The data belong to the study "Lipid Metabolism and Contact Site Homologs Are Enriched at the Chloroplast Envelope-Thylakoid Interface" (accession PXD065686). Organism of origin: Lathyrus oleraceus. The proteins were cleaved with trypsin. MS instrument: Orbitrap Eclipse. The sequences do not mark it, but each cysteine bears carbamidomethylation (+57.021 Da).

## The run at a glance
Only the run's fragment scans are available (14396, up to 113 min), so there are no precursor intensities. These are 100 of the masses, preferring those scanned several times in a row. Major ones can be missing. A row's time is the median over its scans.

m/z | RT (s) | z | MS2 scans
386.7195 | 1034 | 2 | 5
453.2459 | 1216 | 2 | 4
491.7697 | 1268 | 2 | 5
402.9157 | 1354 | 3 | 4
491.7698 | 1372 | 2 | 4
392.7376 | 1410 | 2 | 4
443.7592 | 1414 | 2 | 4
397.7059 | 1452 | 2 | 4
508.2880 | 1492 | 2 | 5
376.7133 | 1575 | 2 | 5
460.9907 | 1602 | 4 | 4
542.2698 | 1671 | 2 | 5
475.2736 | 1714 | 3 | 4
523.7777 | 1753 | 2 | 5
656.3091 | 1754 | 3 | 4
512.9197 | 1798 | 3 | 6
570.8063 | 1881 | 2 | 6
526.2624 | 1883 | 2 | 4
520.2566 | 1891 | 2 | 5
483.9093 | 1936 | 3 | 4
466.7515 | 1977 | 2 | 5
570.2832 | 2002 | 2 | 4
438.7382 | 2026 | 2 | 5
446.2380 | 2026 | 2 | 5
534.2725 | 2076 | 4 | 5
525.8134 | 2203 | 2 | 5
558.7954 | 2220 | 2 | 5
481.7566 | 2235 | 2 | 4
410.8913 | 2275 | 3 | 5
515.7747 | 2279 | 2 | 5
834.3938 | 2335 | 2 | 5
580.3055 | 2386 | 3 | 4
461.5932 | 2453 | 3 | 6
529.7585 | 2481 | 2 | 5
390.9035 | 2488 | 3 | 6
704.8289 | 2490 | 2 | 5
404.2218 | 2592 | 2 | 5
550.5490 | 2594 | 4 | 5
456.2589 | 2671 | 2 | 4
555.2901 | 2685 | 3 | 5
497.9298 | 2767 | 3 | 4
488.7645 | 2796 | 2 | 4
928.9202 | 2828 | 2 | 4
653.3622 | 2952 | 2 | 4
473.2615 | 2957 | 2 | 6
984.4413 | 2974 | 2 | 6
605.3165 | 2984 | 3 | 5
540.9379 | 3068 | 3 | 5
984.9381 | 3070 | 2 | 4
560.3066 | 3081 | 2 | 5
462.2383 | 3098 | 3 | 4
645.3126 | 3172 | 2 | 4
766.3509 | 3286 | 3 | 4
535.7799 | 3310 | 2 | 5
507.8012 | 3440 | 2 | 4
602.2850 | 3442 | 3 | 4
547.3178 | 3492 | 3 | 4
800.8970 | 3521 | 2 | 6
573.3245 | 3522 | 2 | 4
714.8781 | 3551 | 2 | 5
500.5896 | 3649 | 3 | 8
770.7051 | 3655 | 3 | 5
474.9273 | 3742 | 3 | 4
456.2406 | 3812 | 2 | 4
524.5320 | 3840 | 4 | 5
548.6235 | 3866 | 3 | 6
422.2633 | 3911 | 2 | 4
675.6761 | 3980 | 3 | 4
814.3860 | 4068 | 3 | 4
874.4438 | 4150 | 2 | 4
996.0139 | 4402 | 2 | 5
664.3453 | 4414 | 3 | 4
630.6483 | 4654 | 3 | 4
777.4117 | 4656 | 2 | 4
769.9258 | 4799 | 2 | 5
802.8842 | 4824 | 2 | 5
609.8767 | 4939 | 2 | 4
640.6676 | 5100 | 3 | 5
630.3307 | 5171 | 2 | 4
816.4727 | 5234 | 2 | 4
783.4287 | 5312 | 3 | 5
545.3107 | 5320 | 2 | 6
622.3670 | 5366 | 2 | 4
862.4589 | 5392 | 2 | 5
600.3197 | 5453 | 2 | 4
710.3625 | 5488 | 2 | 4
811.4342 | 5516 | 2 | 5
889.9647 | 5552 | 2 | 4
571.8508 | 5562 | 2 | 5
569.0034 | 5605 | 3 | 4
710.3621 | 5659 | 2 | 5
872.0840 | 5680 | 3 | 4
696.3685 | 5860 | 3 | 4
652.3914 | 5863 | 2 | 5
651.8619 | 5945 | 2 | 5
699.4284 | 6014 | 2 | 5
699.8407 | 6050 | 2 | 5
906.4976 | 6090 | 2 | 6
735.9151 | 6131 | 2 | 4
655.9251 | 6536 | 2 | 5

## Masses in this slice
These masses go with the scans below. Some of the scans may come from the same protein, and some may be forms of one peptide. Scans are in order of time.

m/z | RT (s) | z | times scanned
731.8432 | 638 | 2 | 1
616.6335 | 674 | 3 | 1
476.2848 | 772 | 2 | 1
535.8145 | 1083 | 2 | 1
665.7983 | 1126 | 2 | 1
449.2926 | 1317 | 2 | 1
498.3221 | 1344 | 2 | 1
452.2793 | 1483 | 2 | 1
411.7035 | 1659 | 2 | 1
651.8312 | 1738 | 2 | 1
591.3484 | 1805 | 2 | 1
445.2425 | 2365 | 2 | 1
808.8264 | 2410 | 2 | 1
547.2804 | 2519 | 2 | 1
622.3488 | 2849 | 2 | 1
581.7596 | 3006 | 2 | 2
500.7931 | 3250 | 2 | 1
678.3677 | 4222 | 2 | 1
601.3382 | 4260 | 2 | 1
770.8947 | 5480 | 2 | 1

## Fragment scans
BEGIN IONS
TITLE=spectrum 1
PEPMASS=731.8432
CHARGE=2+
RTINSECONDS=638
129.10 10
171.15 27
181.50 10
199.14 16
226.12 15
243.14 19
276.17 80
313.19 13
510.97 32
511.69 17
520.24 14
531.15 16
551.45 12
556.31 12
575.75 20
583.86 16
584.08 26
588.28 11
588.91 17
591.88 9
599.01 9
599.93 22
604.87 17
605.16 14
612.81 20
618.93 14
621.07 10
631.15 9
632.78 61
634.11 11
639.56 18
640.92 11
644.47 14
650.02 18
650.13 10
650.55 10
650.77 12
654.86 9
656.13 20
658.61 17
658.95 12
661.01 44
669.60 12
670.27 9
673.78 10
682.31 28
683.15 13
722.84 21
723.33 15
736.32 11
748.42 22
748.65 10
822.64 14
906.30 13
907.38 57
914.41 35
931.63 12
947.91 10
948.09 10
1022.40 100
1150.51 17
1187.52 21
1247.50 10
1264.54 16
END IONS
Best candidate: VVNKDGNTDEDTR
Assignment confidence: almost certain
From: Translation initiation factor IF-2, chloroplastic (KIW84_010146, A0A9D4YJ53)
Ion assignments:
276.17	y(2)+
520.24	y(4)+
736.32	y(6)+
907.38	y(8)+
1022.40	y(9)+
1150.51	y(10)+
575.75	y(10)++
1264.54	y(11)+
632.78	y(11)++
682.31	y(12)++
199.14	b(2)+
313.19	b(3)+
556.31	b(5)+
1187.52	b(11)+
1247.50	y(11)-NH3+
171.15	a(2)+
722.84	p-H2O++
723.33	p-NH3++
243.14	internal-NK

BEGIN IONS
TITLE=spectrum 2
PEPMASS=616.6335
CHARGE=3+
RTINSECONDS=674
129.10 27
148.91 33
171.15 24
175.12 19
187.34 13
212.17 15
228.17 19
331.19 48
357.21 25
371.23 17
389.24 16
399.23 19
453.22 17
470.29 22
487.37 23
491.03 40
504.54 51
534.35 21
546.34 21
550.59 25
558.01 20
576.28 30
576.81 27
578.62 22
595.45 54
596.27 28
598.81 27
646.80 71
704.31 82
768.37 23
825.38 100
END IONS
Best candidate: VVNKDGNTDEDTRGTAR
Assignment confidence: highly likely
From: Translation initiation factor IF-2, chloroplastic (KIW84_010146, A0A9D4YJ53)
Ion assignments:
175.12	y(1)+
331.19	y(6)++
453.22	y(8)++
646.80	y(12)++
704.31	y(13)++
768.37	y(14)++
825.38	y(15)++
550.59	y(15)+++
171.15	a(2)+

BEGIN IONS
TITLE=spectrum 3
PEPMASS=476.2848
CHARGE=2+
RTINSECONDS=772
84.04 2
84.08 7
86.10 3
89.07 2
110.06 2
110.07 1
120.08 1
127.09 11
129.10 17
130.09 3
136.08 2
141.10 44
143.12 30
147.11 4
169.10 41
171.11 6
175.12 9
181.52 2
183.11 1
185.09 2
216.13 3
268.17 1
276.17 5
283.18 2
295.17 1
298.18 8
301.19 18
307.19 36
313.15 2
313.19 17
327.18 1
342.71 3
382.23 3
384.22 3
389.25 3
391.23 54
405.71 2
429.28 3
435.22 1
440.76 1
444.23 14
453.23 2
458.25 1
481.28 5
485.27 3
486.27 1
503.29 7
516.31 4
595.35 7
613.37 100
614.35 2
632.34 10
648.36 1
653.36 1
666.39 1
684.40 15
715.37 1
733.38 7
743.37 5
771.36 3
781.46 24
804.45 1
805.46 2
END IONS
Best candidate: AVPAPSKPGK
Assignment confidence: almost certain
From: Translation initiation factor IF-2, chloroplastic (KIW84_010146, A0A9D4YJ53)
Ion assignments:
147.11	y(1)+
301.19	y(3)+
429.28	y(4)+
516.31	y(5)+
613.37	y(6)+
307.19	y(6)++
684.40	y(7)+
342.71	y(7)++
781.46	y(8)+
391.23	y(8)++
171.11	b(2)+
268.17	b(3)+
805.46	b(9)+
129.10	y(1)-H2O+
130.09	y(1)-NH3+
283.18	y(3)-H2O+
595.35	y(6)-H2O+
298.18	y(6)-H2O++
666.39	y(7)-H2O+
382.23	y(8)-H2O++
143.12	a(2)+
141.10	internal-PA-CO
169.10	internal-PA
185.09	internal-PS
216.13	internal-SK
295.17	internal-PSK-H2O
313.19	internal-PSK
384.22	internal-APSK
481.28	internal-PAPSK
84.08	imm. K-NH3

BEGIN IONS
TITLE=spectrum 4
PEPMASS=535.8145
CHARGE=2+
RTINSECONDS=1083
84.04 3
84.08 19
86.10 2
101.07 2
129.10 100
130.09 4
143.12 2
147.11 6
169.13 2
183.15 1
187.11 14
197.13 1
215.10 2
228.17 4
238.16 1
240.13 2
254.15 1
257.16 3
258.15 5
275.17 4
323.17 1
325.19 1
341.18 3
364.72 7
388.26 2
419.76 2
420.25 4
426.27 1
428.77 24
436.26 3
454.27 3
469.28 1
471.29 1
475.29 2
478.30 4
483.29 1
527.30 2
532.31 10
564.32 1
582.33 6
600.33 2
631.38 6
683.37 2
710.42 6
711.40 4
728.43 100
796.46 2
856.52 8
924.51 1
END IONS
Best candidate: DVKPVGSLQK
Assignment confidence: almost certain
From: Translation initiation factor IF-2, chloroplastic (KIW84_010146, A0A9D4YJ53)
Ion assignments:
147.11	y(1)+
275.17	y(2)+
388.26	y(3)+
475.29	y(4)+
532.31	y(5)+
631.38	y(6)+
728.43	y(7)+
364.72	y(7)++
856.52	y(8)+
428.77	y(8)++
478.30	y(9)++
215.10	b(2)+
683.37	b(7)+
796.46	b(8)+
924.51	b(9)+
129.10	y(1)-H2O+
130.09	y(1)-NH3+
257.16	y(2)-H2O+
258.15	y(2)-NH3+
710.42	y(7)-H2O+
711.40	y(7)-NH3+
419.76	y(8)-H2O++
420.25	y(8)-NH3++
325.19	b(3)-H2O+
187.11	a(2)+
527.30	p-NH3++
169.13	internal-PV-CO
197.13	internal-PV
228.17	internal-VK
254.15	internal-PVG
341.18	internal-PVGS
454.27	internal-PVGSL
84.04	imm. Q-NH3
84.08	imm. K-NH3
86.10	imm. L/I
101.07	imm. Q

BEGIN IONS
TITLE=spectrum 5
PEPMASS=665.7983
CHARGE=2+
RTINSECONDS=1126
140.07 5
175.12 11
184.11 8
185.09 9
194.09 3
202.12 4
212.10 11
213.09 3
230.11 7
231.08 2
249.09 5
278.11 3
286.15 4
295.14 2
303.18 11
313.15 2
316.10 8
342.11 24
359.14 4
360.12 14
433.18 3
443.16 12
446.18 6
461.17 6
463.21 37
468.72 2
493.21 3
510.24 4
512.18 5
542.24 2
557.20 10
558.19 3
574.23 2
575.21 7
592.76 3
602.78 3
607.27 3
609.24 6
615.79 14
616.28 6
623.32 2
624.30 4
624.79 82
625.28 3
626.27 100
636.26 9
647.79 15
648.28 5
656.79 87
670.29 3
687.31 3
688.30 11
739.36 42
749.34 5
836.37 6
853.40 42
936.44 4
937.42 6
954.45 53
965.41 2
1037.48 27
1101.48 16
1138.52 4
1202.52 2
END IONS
Best candidate: QTM[Oxidation]TNIYCQR
Assignment confidence: almost certain
From: ATP-dependent Clp protease proteolytic subunit (clpP, A0A0F6NG99)
Ion assignments:
175.12	y(1)+
303.18	y(2)+
463.21	y(3)+
626.27	y(4)+
739.36	y(5)+
853.40	y(6)+
954.45	y(7)+
1101.48	y(8)+
1202.52	y(9)+
230.11	b(2)+
286.15	y(2)-NH3+
446.18	y(3)-NH3+
609.24	y(4)-NH3+
836.37	y(6)-NH3+
936.44	y(7)-H2O+
937.42	y(7)-NH3+
468.72	y(7)-H2O++
1037.48	y(8)-CH4SO+
542.24	y(8)-H2O++
1138.52	y(9)-CH4SO+
592.76	y(9)-H2O++
212.10	b(2)-H2O+
213.09	b(2)-NH3+
313.15	b(3)-CH4SO+
359.14	b(3)-H2O+
360.12	b(3)-NH3+
461.17	b(4)-NH3+
574.23	b(5)-H2O+
575.21	b(5)-NH3+
687.31	b(6)-H2O+
688.30	b(6)-NH3+
202.12	a(2)+
656.79	p-H2O++
231.08	internal-TM[Oxidation]-H2O
249.09	internal-TM[Oxidation]

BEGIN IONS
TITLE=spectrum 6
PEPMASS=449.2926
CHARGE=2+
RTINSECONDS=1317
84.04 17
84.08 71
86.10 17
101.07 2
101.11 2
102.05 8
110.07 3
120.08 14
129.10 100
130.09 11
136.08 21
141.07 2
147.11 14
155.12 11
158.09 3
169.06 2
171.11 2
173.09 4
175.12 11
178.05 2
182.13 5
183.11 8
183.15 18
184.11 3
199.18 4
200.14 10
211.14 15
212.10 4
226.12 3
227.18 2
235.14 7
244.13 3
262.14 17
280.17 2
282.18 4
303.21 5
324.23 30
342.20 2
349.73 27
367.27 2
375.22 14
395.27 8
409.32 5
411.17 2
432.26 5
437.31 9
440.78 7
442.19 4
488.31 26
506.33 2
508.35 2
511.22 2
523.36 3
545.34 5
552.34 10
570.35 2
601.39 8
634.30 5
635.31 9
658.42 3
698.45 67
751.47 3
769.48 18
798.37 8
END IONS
Best candidate: KAPILIDK
Assignment confidence: almost certain
From: Translation initiation factor IF-2, chloroplastic (KIW84_010146, A0A9D4YJ53)
Ion assignments:
147.11	y(1)+
262.14	y(2)+
375.22	y(3)+
488.31	y(4)+
601.39	y(5)+
698.45	y(6)+
349.73	y(6)++
769.48	y(7)+
200.14	b(2)+
523.36	b(5)+
751.47	b(7)+
129.10	y(1)-H2O+
130.09	y(1)-NH3+
244.13	y(2)-H2O+
182.13	b(2)-H2O+
183.11	b(2)-NH3+
280.17	b(3)-NH3+
506.33	b(5)-NH3+
101.11	a(1)+
440.78	p-NH3++
282.18	internal-API
324.23	internal-PIL
342.20	internal-LID
395.27	internal-APIL
437.31	internal-PILI
552.34	internal-PILID
84.08	imm. K-NH3
86.10	imm. L/I

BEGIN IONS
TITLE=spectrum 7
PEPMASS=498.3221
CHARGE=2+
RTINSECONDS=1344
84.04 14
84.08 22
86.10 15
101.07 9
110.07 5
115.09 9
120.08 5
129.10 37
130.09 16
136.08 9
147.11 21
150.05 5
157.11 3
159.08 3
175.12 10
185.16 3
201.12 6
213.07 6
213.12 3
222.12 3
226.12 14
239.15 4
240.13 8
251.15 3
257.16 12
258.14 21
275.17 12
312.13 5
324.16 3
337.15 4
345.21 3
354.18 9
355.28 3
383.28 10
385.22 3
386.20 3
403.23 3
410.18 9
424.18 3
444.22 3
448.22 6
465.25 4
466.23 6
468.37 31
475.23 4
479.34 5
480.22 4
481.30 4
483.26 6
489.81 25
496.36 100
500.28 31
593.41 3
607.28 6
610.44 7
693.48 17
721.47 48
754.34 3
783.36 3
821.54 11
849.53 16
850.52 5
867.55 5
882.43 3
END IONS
Best candidate: RLLIPQQK
Assignment confidence: almost certain
From: Protein Ycf2 (ycf2, A0A0F6NGE9)
Ion assignments:
147.11	y(1)+
275.17	y(2)+
403.23	y(3)+
500.28	y(4)+
383.28	b(3)+
496.36	b(4)+
593.41	b(5)+
721.47	b(6)+
849.53	b(7)+
129.10	y(1)-H2O+
130.09	y(1)-NH3+
257.16	y(2)-H2O+
258.14	y(2)-NH3+
385.22	y(3)-H2O+
386.20	y(3)-NH3+
483.26	y(4)-NH3+
479.34	b(4)-NH3+
355.28	a(3)+
468.37	a(4)+
693.48	a(6)+
821.54	a(7)+
489.81	p-NH3++
226.12	internal-PQ
354.18	internal-PQQ
84.04	imm. Q-NH3
84.08	imm. K-NH3
86.10	imm. L/I
101.07	imm. Q

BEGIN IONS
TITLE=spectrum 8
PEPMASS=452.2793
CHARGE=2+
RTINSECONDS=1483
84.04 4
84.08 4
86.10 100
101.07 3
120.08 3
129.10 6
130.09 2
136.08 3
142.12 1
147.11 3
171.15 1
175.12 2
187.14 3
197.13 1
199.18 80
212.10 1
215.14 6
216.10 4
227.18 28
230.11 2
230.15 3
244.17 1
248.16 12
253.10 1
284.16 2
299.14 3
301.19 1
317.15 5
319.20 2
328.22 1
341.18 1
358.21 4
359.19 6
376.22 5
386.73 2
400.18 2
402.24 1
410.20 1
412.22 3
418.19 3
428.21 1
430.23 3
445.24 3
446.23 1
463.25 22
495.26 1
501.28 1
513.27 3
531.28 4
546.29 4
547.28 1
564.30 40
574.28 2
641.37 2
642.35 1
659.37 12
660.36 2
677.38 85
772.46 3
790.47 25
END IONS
Best candidate: ILLTSQTK
Assignment confidence: almost certain
From: Protein Ycf2 (ycf2, A0A0F6NGE9)
Ion assignments:
147.11	y(1)+
248.16	y(2)+
376.22	y(3)+
463.25	y(4)+
564.30	y(5)+
677.38	y(6)+
790.47	y(7)+
227.18	b(2)+
129.10	y(1)-H2O+
130.09	y(1)-NH3+
230.15	y(2)-H2O+
358.21	y(3)-H2O+
359.19	y(3)-NH3+
445.24	y(4)-H2O+
446.23	y(4)-NH3+
546.29	y(5)-H2O+
659.37	y(6)-H2O+
660.36	y(6)-NH3+
772.46	y(7)-H2O+
386.73	y(7)-H2O++
199.18	a(2)+
187.14	internal-LT-CO
197.13	internal-LT-H2O
212.10	internal-QT-H2O
215.14	internal-LT
216.10	internal-SQ
230.11	internal-QT
299.14	internal-TSQ-H2O
317.15	internal-TSQ
328.22	internal-LLT
418.19	internal-TSQT
430.23	internal-LTSQ
84.04	imm. Q-NH3
84.08	imm. K-NH3
86.10	imm. L/I
101.07	imm. Q

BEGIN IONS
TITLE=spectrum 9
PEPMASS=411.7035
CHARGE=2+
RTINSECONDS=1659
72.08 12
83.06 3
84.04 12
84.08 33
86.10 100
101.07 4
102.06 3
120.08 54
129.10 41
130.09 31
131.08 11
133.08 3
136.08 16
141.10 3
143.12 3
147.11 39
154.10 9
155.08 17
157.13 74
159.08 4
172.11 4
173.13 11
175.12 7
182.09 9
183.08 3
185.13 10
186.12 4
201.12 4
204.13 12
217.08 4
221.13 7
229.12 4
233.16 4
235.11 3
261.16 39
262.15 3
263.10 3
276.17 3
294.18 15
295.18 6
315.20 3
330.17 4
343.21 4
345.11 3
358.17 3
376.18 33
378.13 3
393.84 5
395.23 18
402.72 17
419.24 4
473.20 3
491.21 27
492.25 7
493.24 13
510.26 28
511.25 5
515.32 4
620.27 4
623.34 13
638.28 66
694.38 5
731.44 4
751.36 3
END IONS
Best candidate: ALFDDGGK
Assignment confidence: almost certain
From: Translation initiation factor IF-2, chloroplastic (KIW84_010146, A0A9D4YJ53)
Ion assignments:
147.11	y(1)+
204.13	y(2)+
261.16	y(3)+
376.18	y(4)+
491.21	y(5)+
638.28	y(6)+
751.36	y(7)+
185.13	b(2)+
129.10	y(1)-H2O+
130.09	y(1)-NH3+
186.12	y(2)-H2O+
358.17	y(4)-H2O+
473.20	y(5)-H2O+
620.27	y(6)-H2O+
157.13	a(2)+
235.11	internal-FD-CO
263.10	internal-FD
345.11	internal-DDGG
378.13	internal-FDD
84.08	imm. K-NH3
86.10	imm. L/I
120.08	imm. F
Apparently also in the isolation window: QALDTFK [z=2] - y(2)+ 294.18, y(3)+ 395.23, y(4)+ 510.26, y(5)+ 623.34, y(6)+ 694.38

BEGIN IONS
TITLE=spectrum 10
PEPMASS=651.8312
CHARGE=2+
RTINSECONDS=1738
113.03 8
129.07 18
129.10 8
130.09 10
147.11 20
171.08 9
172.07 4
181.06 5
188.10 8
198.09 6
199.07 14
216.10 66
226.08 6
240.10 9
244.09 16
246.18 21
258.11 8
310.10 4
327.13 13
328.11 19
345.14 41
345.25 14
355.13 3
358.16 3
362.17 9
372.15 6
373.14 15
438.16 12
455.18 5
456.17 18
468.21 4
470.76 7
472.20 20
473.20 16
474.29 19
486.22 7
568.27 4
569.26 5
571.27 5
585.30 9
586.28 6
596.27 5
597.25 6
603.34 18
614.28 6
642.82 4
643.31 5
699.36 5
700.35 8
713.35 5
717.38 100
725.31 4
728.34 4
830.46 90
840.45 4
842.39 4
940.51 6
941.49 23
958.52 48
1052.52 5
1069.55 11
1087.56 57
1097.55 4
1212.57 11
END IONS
Best candidate: TNEQINEEVVK
Assignment confidence: almost certain
From: Large ribosomal subunit protein uL29c (KIW84_071468, A0A9D4ZW27)
Ion assignments:
147.11	y(1)+
246.18	y(2)+
345.25	y(3)+
474.29	y(4)+
603.34	y(5)+
717.38	y(6)+
830.46	y(7)+
958.52	y(8)+
1087.56	y(9)+
216.10	b(2)+
345.14	b(3)+
473.20	b(4)+
586.28	b(5)+
129.10	y(1)-H2O+
130.09	y(1)-NH3+
699.36	y(6)-H2O+
700.35	y(6)-NH3+
940.51	y(8)-H2O+
941.49	y(8)-NH3+
470.76	y(8)-H2O++
1069.55	y(9)-H2O+
198.09	b(2)-H2O+
199.07	b(2)-NH3+
327.13	b(3)-H2O+
328.11	b(3)-NH3+
455.18	b(4)-H2O+
456.17	b(4)-NH3+
568.27	b(5)-H2O+
569.26	b(5)-NH3+
188.10	a(2)+
642.82	p-H2O++
643.31	p-NH3++
226.08	internal-NE-H2O
240.10	internal-EQ-H2O
244.09	internal-NE
258.11	internal-EQ
355.13	internal-NEE-H2O
358.16	internal-EEV
372.15	internal-NEQ
373.14	internal-NEE
472.20	internal-NEEV
486.22	internal-INEE

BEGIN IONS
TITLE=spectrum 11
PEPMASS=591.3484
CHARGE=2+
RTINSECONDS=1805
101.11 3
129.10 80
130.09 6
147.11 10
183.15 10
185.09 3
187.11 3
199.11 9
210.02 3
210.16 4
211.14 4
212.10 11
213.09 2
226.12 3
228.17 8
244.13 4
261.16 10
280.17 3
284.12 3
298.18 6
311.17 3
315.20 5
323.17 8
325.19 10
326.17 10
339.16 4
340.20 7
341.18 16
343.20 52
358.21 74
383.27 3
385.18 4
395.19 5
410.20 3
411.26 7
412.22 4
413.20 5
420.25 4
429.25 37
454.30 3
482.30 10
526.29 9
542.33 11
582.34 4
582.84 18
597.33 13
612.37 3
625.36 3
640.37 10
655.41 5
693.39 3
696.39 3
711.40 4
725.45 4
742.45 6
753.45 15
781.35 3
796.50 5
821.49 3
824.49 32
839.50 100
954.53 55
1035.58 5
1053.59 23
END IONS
Best candidate: KVDPSLIAPNK
Assignment confidence: almost certain
From: Protein Ycf2 (ycf2, A0A0F6NGE9)
Ion assignments:
147.11	y(1)+
261.16	y(2)+
358.21	y(3)+
429.25	y(4)+
542.33	y(5)+
655.41	y(6)+
742.45	y(7)+
839.50	y(8)+
420.25	y(8)++
954.53	y(9)+
1053.59	y(10)+
228.17	b(2)+
343.20	b(3)+
640.37	b(6)+
753.45	b(7)+
824.49	b(8)+
1035.58	b(10)+
129.10	y(1)-H2O+
130.09	y(1)-NH3+
244.13	y(2)-NH3+
340.20	y(3)-H2O+
341.18	y(3)-NH3+
412.22	y(4)-NH3+
821.49	y(8)-H2O+
210.16	b(2)-H2O+
211.14	b(2)-NH3+
325.19	b(3)-H2O+
326.17	b(3)-NH3+
101.11	a(1)+
315.20	a(3)+
612.37	a(6)+
725.45	a(7)+
796.50	a(8)+
582.34	p-H2O++
582.84	p-NH3++
185.09	internal-PS
212.10	internal-PN
213.09	internal-DP
280.17	internal-PSL-H2O
298.18	internal-PSL
411.26	internal-PSLI
413.20	internal-DPSL
482.30	internal-PSLIA

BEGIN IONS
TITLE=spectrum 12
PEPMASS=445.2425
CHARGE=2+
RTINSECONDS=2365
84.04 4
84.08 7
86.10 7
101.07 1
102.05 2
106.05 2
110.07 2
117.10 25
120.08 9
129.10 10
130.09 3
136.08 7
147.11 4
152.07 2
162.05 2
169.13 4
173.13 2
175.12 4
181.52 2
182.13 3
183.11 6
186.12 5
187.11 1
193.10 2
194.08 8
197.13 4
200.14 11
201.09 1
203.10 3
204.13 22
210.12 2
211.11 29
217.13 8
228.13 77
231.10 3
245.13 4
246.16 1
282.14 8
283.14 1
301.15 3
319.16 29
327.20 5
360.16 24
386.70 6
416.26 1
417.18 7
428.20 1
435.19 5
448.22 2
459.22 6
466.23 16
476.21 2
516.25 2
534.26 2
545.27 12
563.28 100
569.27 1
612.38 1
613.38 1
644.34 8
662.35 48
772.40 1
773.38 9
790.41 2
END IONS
Best candidate: VQVPFDGK
Assignment confidence: almost certain
From: Translation initiation factor IF-2, chloroplastic (KIW84_010146, A0A9D4YJ53)
Ion assignments:
147.11	y(1)+
204.13	y(2)+
319.16	y(3)+
466.23	y(4)+
563.28	y(5)+
282.14	y(5)++
662.35	y(6)+
790.41	y(7)+
228.13	b(2)+
327.20	b(3)+
129.10	y(1)-H2O+
130.09	y(1)-NH3+
186.12	y(2)-H2O+
187.11	y(2)-NH3+
301.15	y(3)-H2O+
448.22	y(4)-H2O+
545.27	y(5)-H2O+
644.34	y(6)-H2O+
772.40	y(7)-H2O+
773.38	y(7)-NH3+
386.70	y(7)-H2O++
210.12	b(2)-H2O+
211.11	b(2)-NH3+
200.14	a(2)+
169.13	internal-VP-CO
197.13	internal-VP
217.13	internal-PF-CO
245.13	internal-PF
360.16	internal-PFD
417.18	internal-PFDG
459.22	internal-VPFD
84.04	imm. Q-NH3
84.08	imm. K-NH3
101.07	imm. Q
120.08	imm. F

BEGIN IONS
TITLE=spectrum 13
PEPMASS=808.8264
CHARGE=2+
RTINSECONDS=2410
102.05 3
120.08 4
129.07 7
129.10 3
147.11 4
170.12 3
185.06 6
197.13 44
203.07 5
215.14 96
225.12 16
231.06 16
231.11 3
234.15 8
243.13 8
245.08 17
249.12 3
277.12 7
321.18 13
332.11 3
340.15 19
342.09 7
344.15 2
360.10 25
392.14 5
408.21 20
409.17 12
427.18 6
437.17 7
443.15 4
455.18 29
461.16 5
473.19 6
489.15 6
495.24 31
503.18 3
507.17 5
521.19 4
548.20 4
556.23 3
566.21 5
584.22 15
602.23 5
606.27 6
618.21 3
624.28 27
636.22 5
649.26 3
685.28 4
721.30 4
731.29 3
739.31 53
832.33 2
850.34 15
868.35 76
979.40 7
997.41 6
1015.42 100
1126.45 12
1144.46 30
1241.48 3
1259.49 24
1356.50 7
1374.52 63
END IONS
Best candidate: EIDDEFEDESSSSK
Assignment confidence: almost certain
From: Rieske domain-containing protein (KIW84_074573, A0A9D4VT61)
Ion assignments:
147.11	y(1)+
234.15	y(2)+
321.18	y(3)+
408.21	y(4)+
495.24	y(5)+
624.28	y(6)+
739.31	y(7)+
868.35	y(8)+
1015.42	y(9)+
1144.46	y(10)+
1259.49	y(11)+
1374.52	y(12)+
243.13	b(2)+
473.19	b(4)+
602.23	b(5)+
129.10	y(1)-H2O+
606.27	y(6)-H2O+
721.30	y(7)-H2O+
850.34	y(8)-H2O+
997.41	y(9)-H2O+
1126.45	y(10)-H2O+
1241.48	y(11)-H2O+
1356.50	y(12)-H2O+
225.12	b(2)-H2O+
340.15	b(3)-H2O+
455.18	b(4)-H2O+
584.22	b(5)-H2O+
731.29	b(6)-H2O+
102.05	a(1)+
215.14	a(2)+
203.07	internal-DD-CO
231.06	internal-DD
245.08	internal-DE
249.12	internal-EF-CO
277.12	internal-EF
332.11	internal-DES
342.09	internal-DDE-H2O
344.15	internal-IDD
360.10	internal-DDE
392.14	internal-DEF
507.17	internal-DDEF
521.19	internal-DEFE
120.08	imm. F

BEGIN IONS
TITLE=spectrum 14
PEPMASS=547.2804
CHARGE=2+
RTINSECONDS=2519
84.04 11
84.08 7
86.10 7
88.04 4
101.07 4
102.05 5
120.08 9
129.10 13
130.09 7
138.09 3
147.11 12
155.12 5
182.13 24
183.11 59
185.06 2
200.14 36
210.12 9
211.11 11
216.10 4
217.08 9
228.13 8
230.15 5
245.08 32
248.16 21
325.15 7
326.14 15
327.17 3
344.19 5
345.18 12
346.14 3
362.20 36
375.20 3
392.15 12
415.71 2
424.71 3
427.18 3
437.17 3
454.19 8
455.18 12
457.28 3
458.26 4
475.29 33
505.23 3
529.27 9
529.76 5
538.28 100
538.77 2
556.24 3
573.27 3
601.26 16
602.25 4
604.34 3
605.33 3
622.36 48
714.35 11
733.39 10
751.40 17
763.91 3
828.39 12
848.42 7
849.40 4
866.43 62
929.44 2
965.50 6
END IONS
Best candidate: QVDEFLNTK
Assignment confidence: almost certain
From: Rhodanese-like domain-containing protein 4 (KIW84_045442, A0A9D5ARR1)
Ion assignments:
147.11	y(1)+
248.16	y(2)+
362.20	y(3)+
475.29	y(4)+
622.36	y(5)+
751.40	y(6)+
866.43	y(7)+
965.50	y(8)+
228.13	b(2)+
129.10	y(1)-H2O+
130.09	y(1)-NH3+
230.15	y(2)-H2O+
344.19	y(3)-H2O+
345.18	y(3)-NH3+
457.28	y(4)-H2O+
458.26	y(4)-NH3+
604.34	y(5)-H2O+
605.33	y(5)-NH3+
733.39	y(6)-H2O+
848.42	y(7)-H2O+
849.40	y(7)-NH3+
424.71	y(7)-H2O++
210.12	b(2)-H2O+
211.11	b(2)-NH3+
325.15	b(3)-H2O+
326.14	b(3)-NH3+
454.19	b(4)-H2O+
455.18	b(4)-NH3+
601.26	b(5)-H2O+
602.25	b(5)-NH3+
714.35	b(6)-H2O+
828.39	b(7)-H2O+
929.44	b(8)-H2O+
101.07	a(1)+
200.14	a(2)+
538.28	p-H2O++
538.77	p-NH3++
216.10	internal-NT
217.08	internal-DE-CO
245.08	internal-DE
375.20	internal-FLN
392.15	internal-DEF
505.23	internal-DEFL
84.04	imm. E-H2O
84.08	imm. K-NH3
86.10	imm. L/I
88.04	imm. D
102.05	imm. E
120.08	imm. F

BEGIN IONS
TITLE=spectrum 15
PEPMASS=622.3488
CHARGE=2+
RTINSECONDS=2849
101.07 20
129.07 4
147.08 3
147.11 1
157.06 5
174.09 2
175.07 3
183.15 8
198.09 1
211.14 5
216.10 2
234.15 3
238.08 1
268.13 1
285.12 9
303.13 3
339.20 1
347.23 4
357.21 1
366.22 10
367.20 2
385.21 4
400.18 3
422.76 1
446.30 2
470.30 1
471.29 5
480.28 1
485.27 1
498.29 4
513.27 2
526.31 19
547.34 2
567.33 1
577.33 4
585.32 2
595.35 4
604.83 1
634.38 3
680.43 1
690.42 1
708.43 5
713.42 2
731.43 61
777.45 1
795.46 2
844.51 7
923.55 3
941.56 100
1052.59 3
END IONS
Best candidate: SSQPLPSTVLSK
Assignment confidence: almost certain
From: Rieske domain-containing protein (KIW84_074573, A0A9D4VT61)
Ion assignments:
147.11	y(1)+
234.15	y(2)+
347.23	y(3)+
446.30	y(4)+
547.34	y(5)+
634.38	y(6)+
731.43	y(7)+
366.22	y(7)++
844.51	y(8)+
422.76	y(8)++
941.56	y(9)+
471.29	y(9)++
175.07	b(2)+
303.13	b(3)+
400.18	b(4)+
513.27	b(5)+
713.42	y(7)-H2O+
357.21	y(7)-H2O++
923.55	y(9)-H2O+
1052.59	y(10)-NH3+
526.31	y(10)-H2O++
157.06	b(2)-H2O+
285.12	b(3)-H2O+
147.08	a(2)+
485.27	a(5)+
183.15	internal-PL-CO
198.09	internal-SQ-H2O
211.14	internal-PL
216.10	internal-SQ
339.20	internal-QPL
385.21	internal-PSTV
498.29	internal-PSTVL
585.32	internal-PSTVLS
595.35	internal-PLPSTV
101.07	imm. Q

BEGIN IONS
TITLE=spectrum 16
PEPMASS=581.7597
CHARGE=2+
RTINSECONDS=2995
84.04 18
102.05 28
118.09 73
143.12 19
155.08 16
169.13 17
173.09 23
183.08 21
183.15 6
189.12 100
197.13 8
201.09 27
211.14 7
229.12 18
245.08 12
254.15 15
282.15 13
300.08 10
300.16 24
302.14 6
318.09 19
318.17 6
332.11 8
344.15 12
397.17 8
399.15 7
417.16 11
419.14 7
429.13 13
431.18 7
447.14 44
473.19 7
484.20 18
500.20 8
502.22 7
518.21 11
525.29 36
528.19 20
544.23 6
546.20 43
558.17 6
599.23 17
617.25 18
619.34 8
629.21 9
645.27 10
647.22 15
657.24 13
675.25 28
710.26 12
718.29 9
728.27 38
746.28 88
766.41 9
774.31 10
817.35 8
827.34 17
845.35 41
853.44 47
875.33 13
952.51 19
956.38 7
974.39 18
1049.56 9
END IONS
Best candidate: not identified
Part of the spectrum fits: IPVSFSGQVTK [z=2] - b(2)+ 211.14, y(6)+ 619.34, y(7)+ 766.41, y(8)+ 853.44, y(9)+ 952.51, y(10)+ 1049.56

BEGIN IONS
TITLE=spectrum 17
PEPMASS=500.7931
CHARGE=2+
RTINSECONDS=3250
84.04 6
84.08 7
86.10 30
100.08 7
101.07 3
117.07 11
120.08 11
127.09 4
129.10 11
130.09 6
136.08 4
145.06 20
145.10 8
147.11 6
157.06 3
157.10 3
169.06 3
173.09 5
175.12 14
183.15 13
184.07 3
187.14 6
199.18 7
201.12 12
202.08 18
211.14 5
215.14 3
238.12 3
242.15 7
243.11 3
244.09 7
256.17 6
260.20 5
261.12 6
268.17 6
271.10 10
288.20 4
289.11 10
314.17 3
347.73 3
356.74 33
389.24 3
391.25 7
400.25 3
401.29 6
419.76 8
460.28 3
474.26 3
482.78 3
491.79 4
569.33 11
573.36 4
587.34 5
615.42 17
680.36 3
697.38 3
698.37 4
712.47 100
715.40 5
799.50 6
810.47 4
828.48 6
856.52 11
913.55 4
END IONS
Best candidate: SGGSPITLIR
Assignment confidence: almost certain
From: Inactive shikimate kinase like 2 (KIW84_024015, A0A9D5BBV2)
Ion assignments:
175.12	y(1)+
288.20	y(2)+
401.29	y(3)+
615.42	y(5)+
712.47	y(6)+
356.74	y(6)++
799.50	y(7)+
400.25	y(7)++
856.52	y(8)+
913.55	y(9)+
145.06	b(2)+
202.08	b(3)+
289.11	b(4)+
347.73	y(6)-H2O++
391.25	y(7)-H2O++
419.76	y(8)-H2O++
184.07	b(3)-H2O+
271.10	b(4)-H2O+
117.07	a(2)+
261.12	a(4)+
491.79	p-H2O++
183.15	internal-PI-CO
187.14	internal-IT-CO
211.14	internal-PI
215.14	internal-IT
86.10	imm. L/I

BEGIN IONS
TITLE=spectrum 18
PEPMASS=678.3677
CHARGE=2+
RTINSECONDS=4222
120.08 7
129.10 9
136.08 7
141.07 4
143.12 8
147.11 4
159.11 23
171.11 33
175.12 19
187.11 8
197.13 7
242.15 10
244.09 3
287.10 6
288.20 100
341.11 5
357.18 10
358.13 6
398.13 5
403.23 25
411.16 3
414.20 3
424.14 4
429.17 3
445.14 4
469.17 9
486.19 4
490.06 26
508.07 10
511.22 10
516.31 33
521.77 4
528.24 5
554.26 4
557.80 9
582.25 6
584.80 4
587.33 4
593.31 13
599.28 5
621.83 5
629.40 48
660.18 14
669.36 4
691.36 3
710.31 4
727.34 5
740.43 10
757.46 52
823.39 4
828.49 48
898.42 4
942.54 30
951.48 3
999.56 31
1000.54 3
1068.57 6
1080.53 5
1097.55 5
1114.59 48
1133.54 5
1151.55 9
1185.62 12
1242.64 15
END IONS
Best candidate: LGADGNAQLLDIR
Assignment confidence: almost certain
From: Rhodanese-like domain-containing protein 4 (KIW84_045442, A0A9D5ARR1)
Ion assignments:
175.12	y(1)+
288.20	y(2)+
403.23	y(3)+
516.31	y(4)+
629.40	y(5)+
757.46	y(6)+
828.49	y(7)+
942.54	y(8)+
999.56	y(9)+
1114.59	y(10)+
557.80	y(10)++
1185.62	y(11)+
593.31	y(11)++
1242.64	y(12)+
621.83	y(12)++
171.11	b(2)+
242.15	b(3)+
357.18	b(4)+
414.20	b(5)+
528.24	b(6)+
599.28	b(7)+
727.34	b(8)+
740.43	y(6)-NH3+
1097.55	y(10)-NH3+
584.80	y(11)-NH3++
511.22	b(6)-NH3+
582.25	b(7)-NH3+
710.31	b(8)-NH3+
823.39	b(9)-NH3+
143.12	a(2)+
669.36	p-H2O++
244.09	internal-GAD
287.10	internal-DGN
358.13	internal-ADGN

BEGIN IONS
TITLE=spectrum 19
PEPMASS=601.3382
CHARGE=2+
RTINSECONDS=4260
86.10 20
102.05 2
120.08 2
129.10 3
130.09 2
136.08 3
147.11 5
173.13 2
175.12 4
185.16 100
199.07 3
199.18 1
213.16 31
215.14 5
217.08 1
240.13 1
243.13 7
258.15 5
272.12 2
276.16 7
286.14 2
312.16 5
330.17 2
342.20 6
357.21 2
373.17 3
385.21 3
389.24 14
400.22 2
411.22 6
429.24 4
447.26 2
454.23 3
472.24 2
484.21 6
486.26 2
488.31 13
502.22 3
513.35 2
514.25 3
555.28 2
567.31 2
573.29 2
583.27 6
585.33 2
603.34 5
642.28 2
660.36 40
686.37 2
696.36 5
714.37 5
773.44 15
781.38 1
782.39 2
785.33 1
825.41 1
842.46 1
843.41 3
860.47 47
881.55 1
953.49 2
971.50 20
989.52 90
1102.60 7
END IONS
Best candidate: VIESLGDVLEK
Assignment confidence: almost certain
From: Translation initiation factor IF-2, chloroplastic (KIW84_010146, A0A9D4YJ53)
Ion assignments:
147.11	y(1)+
276.16	y(2)+
389.24	y(3)+
488.31	y(4)+
603.34	y(5)+
660.36	y(6)+
773.44	y(7)+
860.47	y(8)+
989.52	y(9)+
1102.60	y(10)+
213.16	b(2)+
342.20	b(3)+
429.24	b(4)+
714.37	b(7)+
129.10	y(1)-H2O+
130.09	y(1)-NH3+
258.15	y(2)-H2O+
585.33	y(5)-H2O+
842.46	y(8)-H2O+
971.50	y(9)-H2O+
486.26	y(9)-H2O++
411.22	b(4)-H2O+
696.36	b(7)-H2O+
185.16	a(2)+
686.37	a(7)+
199.07	internal-ES-H2O
215.14	internal-IE-CO
217.08	internal-ES
243.13	internal-IE
272.12	internal-GDV
286.14	internal-LGD
312.16	internal-IES-H2O
330.17	internal-IES
373.17	internal-SLGD
385.21	internal-LGDV
86.10	imm. L/I
102.05	imm. E

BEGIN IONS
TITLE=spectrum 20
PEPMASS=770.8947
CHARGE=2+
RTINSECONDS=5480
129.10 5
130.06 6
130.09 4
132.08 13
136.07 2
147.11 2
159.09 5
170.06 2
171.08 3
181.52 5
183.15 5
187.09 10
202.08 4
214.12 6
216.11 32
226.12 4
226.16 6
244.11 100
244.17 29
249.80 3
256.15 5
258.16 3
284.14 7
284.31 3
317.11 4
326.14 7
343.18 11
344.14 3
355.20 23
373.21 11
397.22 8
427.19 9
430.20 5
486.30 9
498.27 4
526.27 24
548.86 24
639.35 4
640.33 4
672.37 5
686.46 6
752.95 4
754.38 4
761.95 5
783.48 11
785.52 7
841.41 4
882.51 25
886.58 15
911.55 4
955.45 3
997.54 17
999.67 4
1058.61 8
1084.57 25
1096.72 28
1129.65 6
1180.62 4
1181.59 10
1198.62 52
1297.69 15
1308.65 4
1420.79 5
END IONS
Best candidate: GWVNSDLPWIEPK
Assignment confidence: almost certain
From: Rhodanese-like domain-containing protein 4 (KIW84_045442, A0A9D5ARR1)
Ion assignments:
147.11	y(1)+
244.17	y(2)+
373.21	y(3)+
486.30	y(4)+
672.37	y(5)+
882.51	y(7)+
997.54	y(8)+
1084.57	y(9)+
1198.62	y(10)+
1297.69	y(11)+
244.11	b(2)+
343.18	b(3)+
129.10	y(1)-H2O+
130.09	y(1)-NH3+
226.16	y(2)-H2O+
355.20	y(3)-H2O+
1180.62	y(10)-H2O+
1181.59	y(10)-NH3+
216.11	a(2)+
202.08	internal-NS
214.12	internal-VN
256.15	internal-PW-CO
284.14	internal-PW
317.11	internal-NSD
397.22	internal-LPW
430.20	internal-NSDL
526.27	internal-PWIE
159.09	imm. W

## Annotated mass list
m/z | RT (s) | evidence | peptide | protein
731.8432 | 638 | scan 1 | VVNKDGNTDEDTR | Translation initiation factor IF-2, chloroplastic (A0A9D4YJ53)
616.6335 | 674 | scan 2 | VVNKDGNTDEDTRGTAR | Translation initiation factor IF-2, chloroplastic (A0A9D4YJ53)
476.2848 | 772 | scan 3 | AVPAPSKPGK | Translation initiation factor IF-2, chloroplastic (A0A9D4YJ53)
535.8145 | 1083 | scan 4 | DVKPVGSLQK | Translation initiation factor IF-2, chloroplastic (A0A9D4YJ53)
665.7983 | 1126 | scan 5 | QTM[Oxidation]TNIYCQR | clpP
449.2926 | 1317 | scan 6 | KAPILIDK | Translation initiation factor IF-2, chloroplastic (A0A9D4YJ53)
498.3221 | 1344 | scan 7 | RLLIPQQK | ycf2
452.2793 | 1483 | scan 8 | ILLTSQTK | ycf2
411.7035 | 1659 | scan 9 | ALFDDGGK | Translation initiation factor IF-2, chloroplastic (A0A9D4YJ53)
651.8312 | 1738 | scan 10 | TNEQINEEVVK | Large ribosomal subunit protein uL29c (A0A9D4ZW27)
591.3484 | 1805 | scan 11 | KVDPSLIAPNK | ycf2
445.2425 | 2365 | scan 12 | VQVPFDGK | Translation initiation factor IF-2, chloroplastic (A0A9D4YJ53)
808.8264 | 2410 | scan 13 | EIDDEFEDESSSSK | Rieske domain-containing protein (A0A9D4VT61)
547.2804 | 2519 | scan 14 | QVDEFLNTK | Rhodanese-like domain-containing protein 4 (A0A9D5ARR1)
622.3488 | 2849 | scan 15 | SSQPLPSTVLSK | Rieske domain-containing protein (A0A9D4VT61)
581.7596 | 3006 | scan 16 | unlabelled | -
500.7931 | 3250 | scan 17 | SGGSPITLIR | Inactive shikimate kinase like 2 (A0A9D5BBV2)
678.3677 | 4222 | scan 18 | LGADGNAQLLDIR | Rhodanese-like domain-containing protein 4 (A0A9D5ARR1)
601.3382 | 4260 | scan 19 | VIESLGDVLEK | Translation initiation factor IF-2, chloroplastic (A0A9D4YJ53)
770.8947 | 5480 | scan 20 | GWVNSDLPWIEPK | Rhodanese-like domain-containing protein 4 (A0A9D5ARR1)

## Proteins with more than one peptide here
- Scans 1, 2, 3, 4, 6, 9, 12 and 19: 8 peptides of Translation initiation factor IF-2, chloroplastic (KIW84_010146, A0A9D4YJ53). These scans cover residues 138-148, 194-203, 308-315, 330-339, 366-382, 539-546 and 718-725 of its 1022 residues.
- Scans 7, 8 and 11: 3 peptides of Protein Ycf2 (ycf2, A0A0F6NGE9). These scans cover residues 1328-1338, 1347-1354 and 1713-1720 of its 1822 residues.
- Scans 13 and 15: 2 peptides of Rieske domain-containing protein (KIW84_074573, A0A9D4VT61). These scans cover residues 73-86 and 441-452 of its 538 residues.
- Scans 14, 18 and 20: 3 peptides of Rhodanese-like domain-containing protein 4 (KIW84_045442, A0A9D5ARR1). These scans cover residues 149-161, 247-259 and 335-343 of its 492 residues.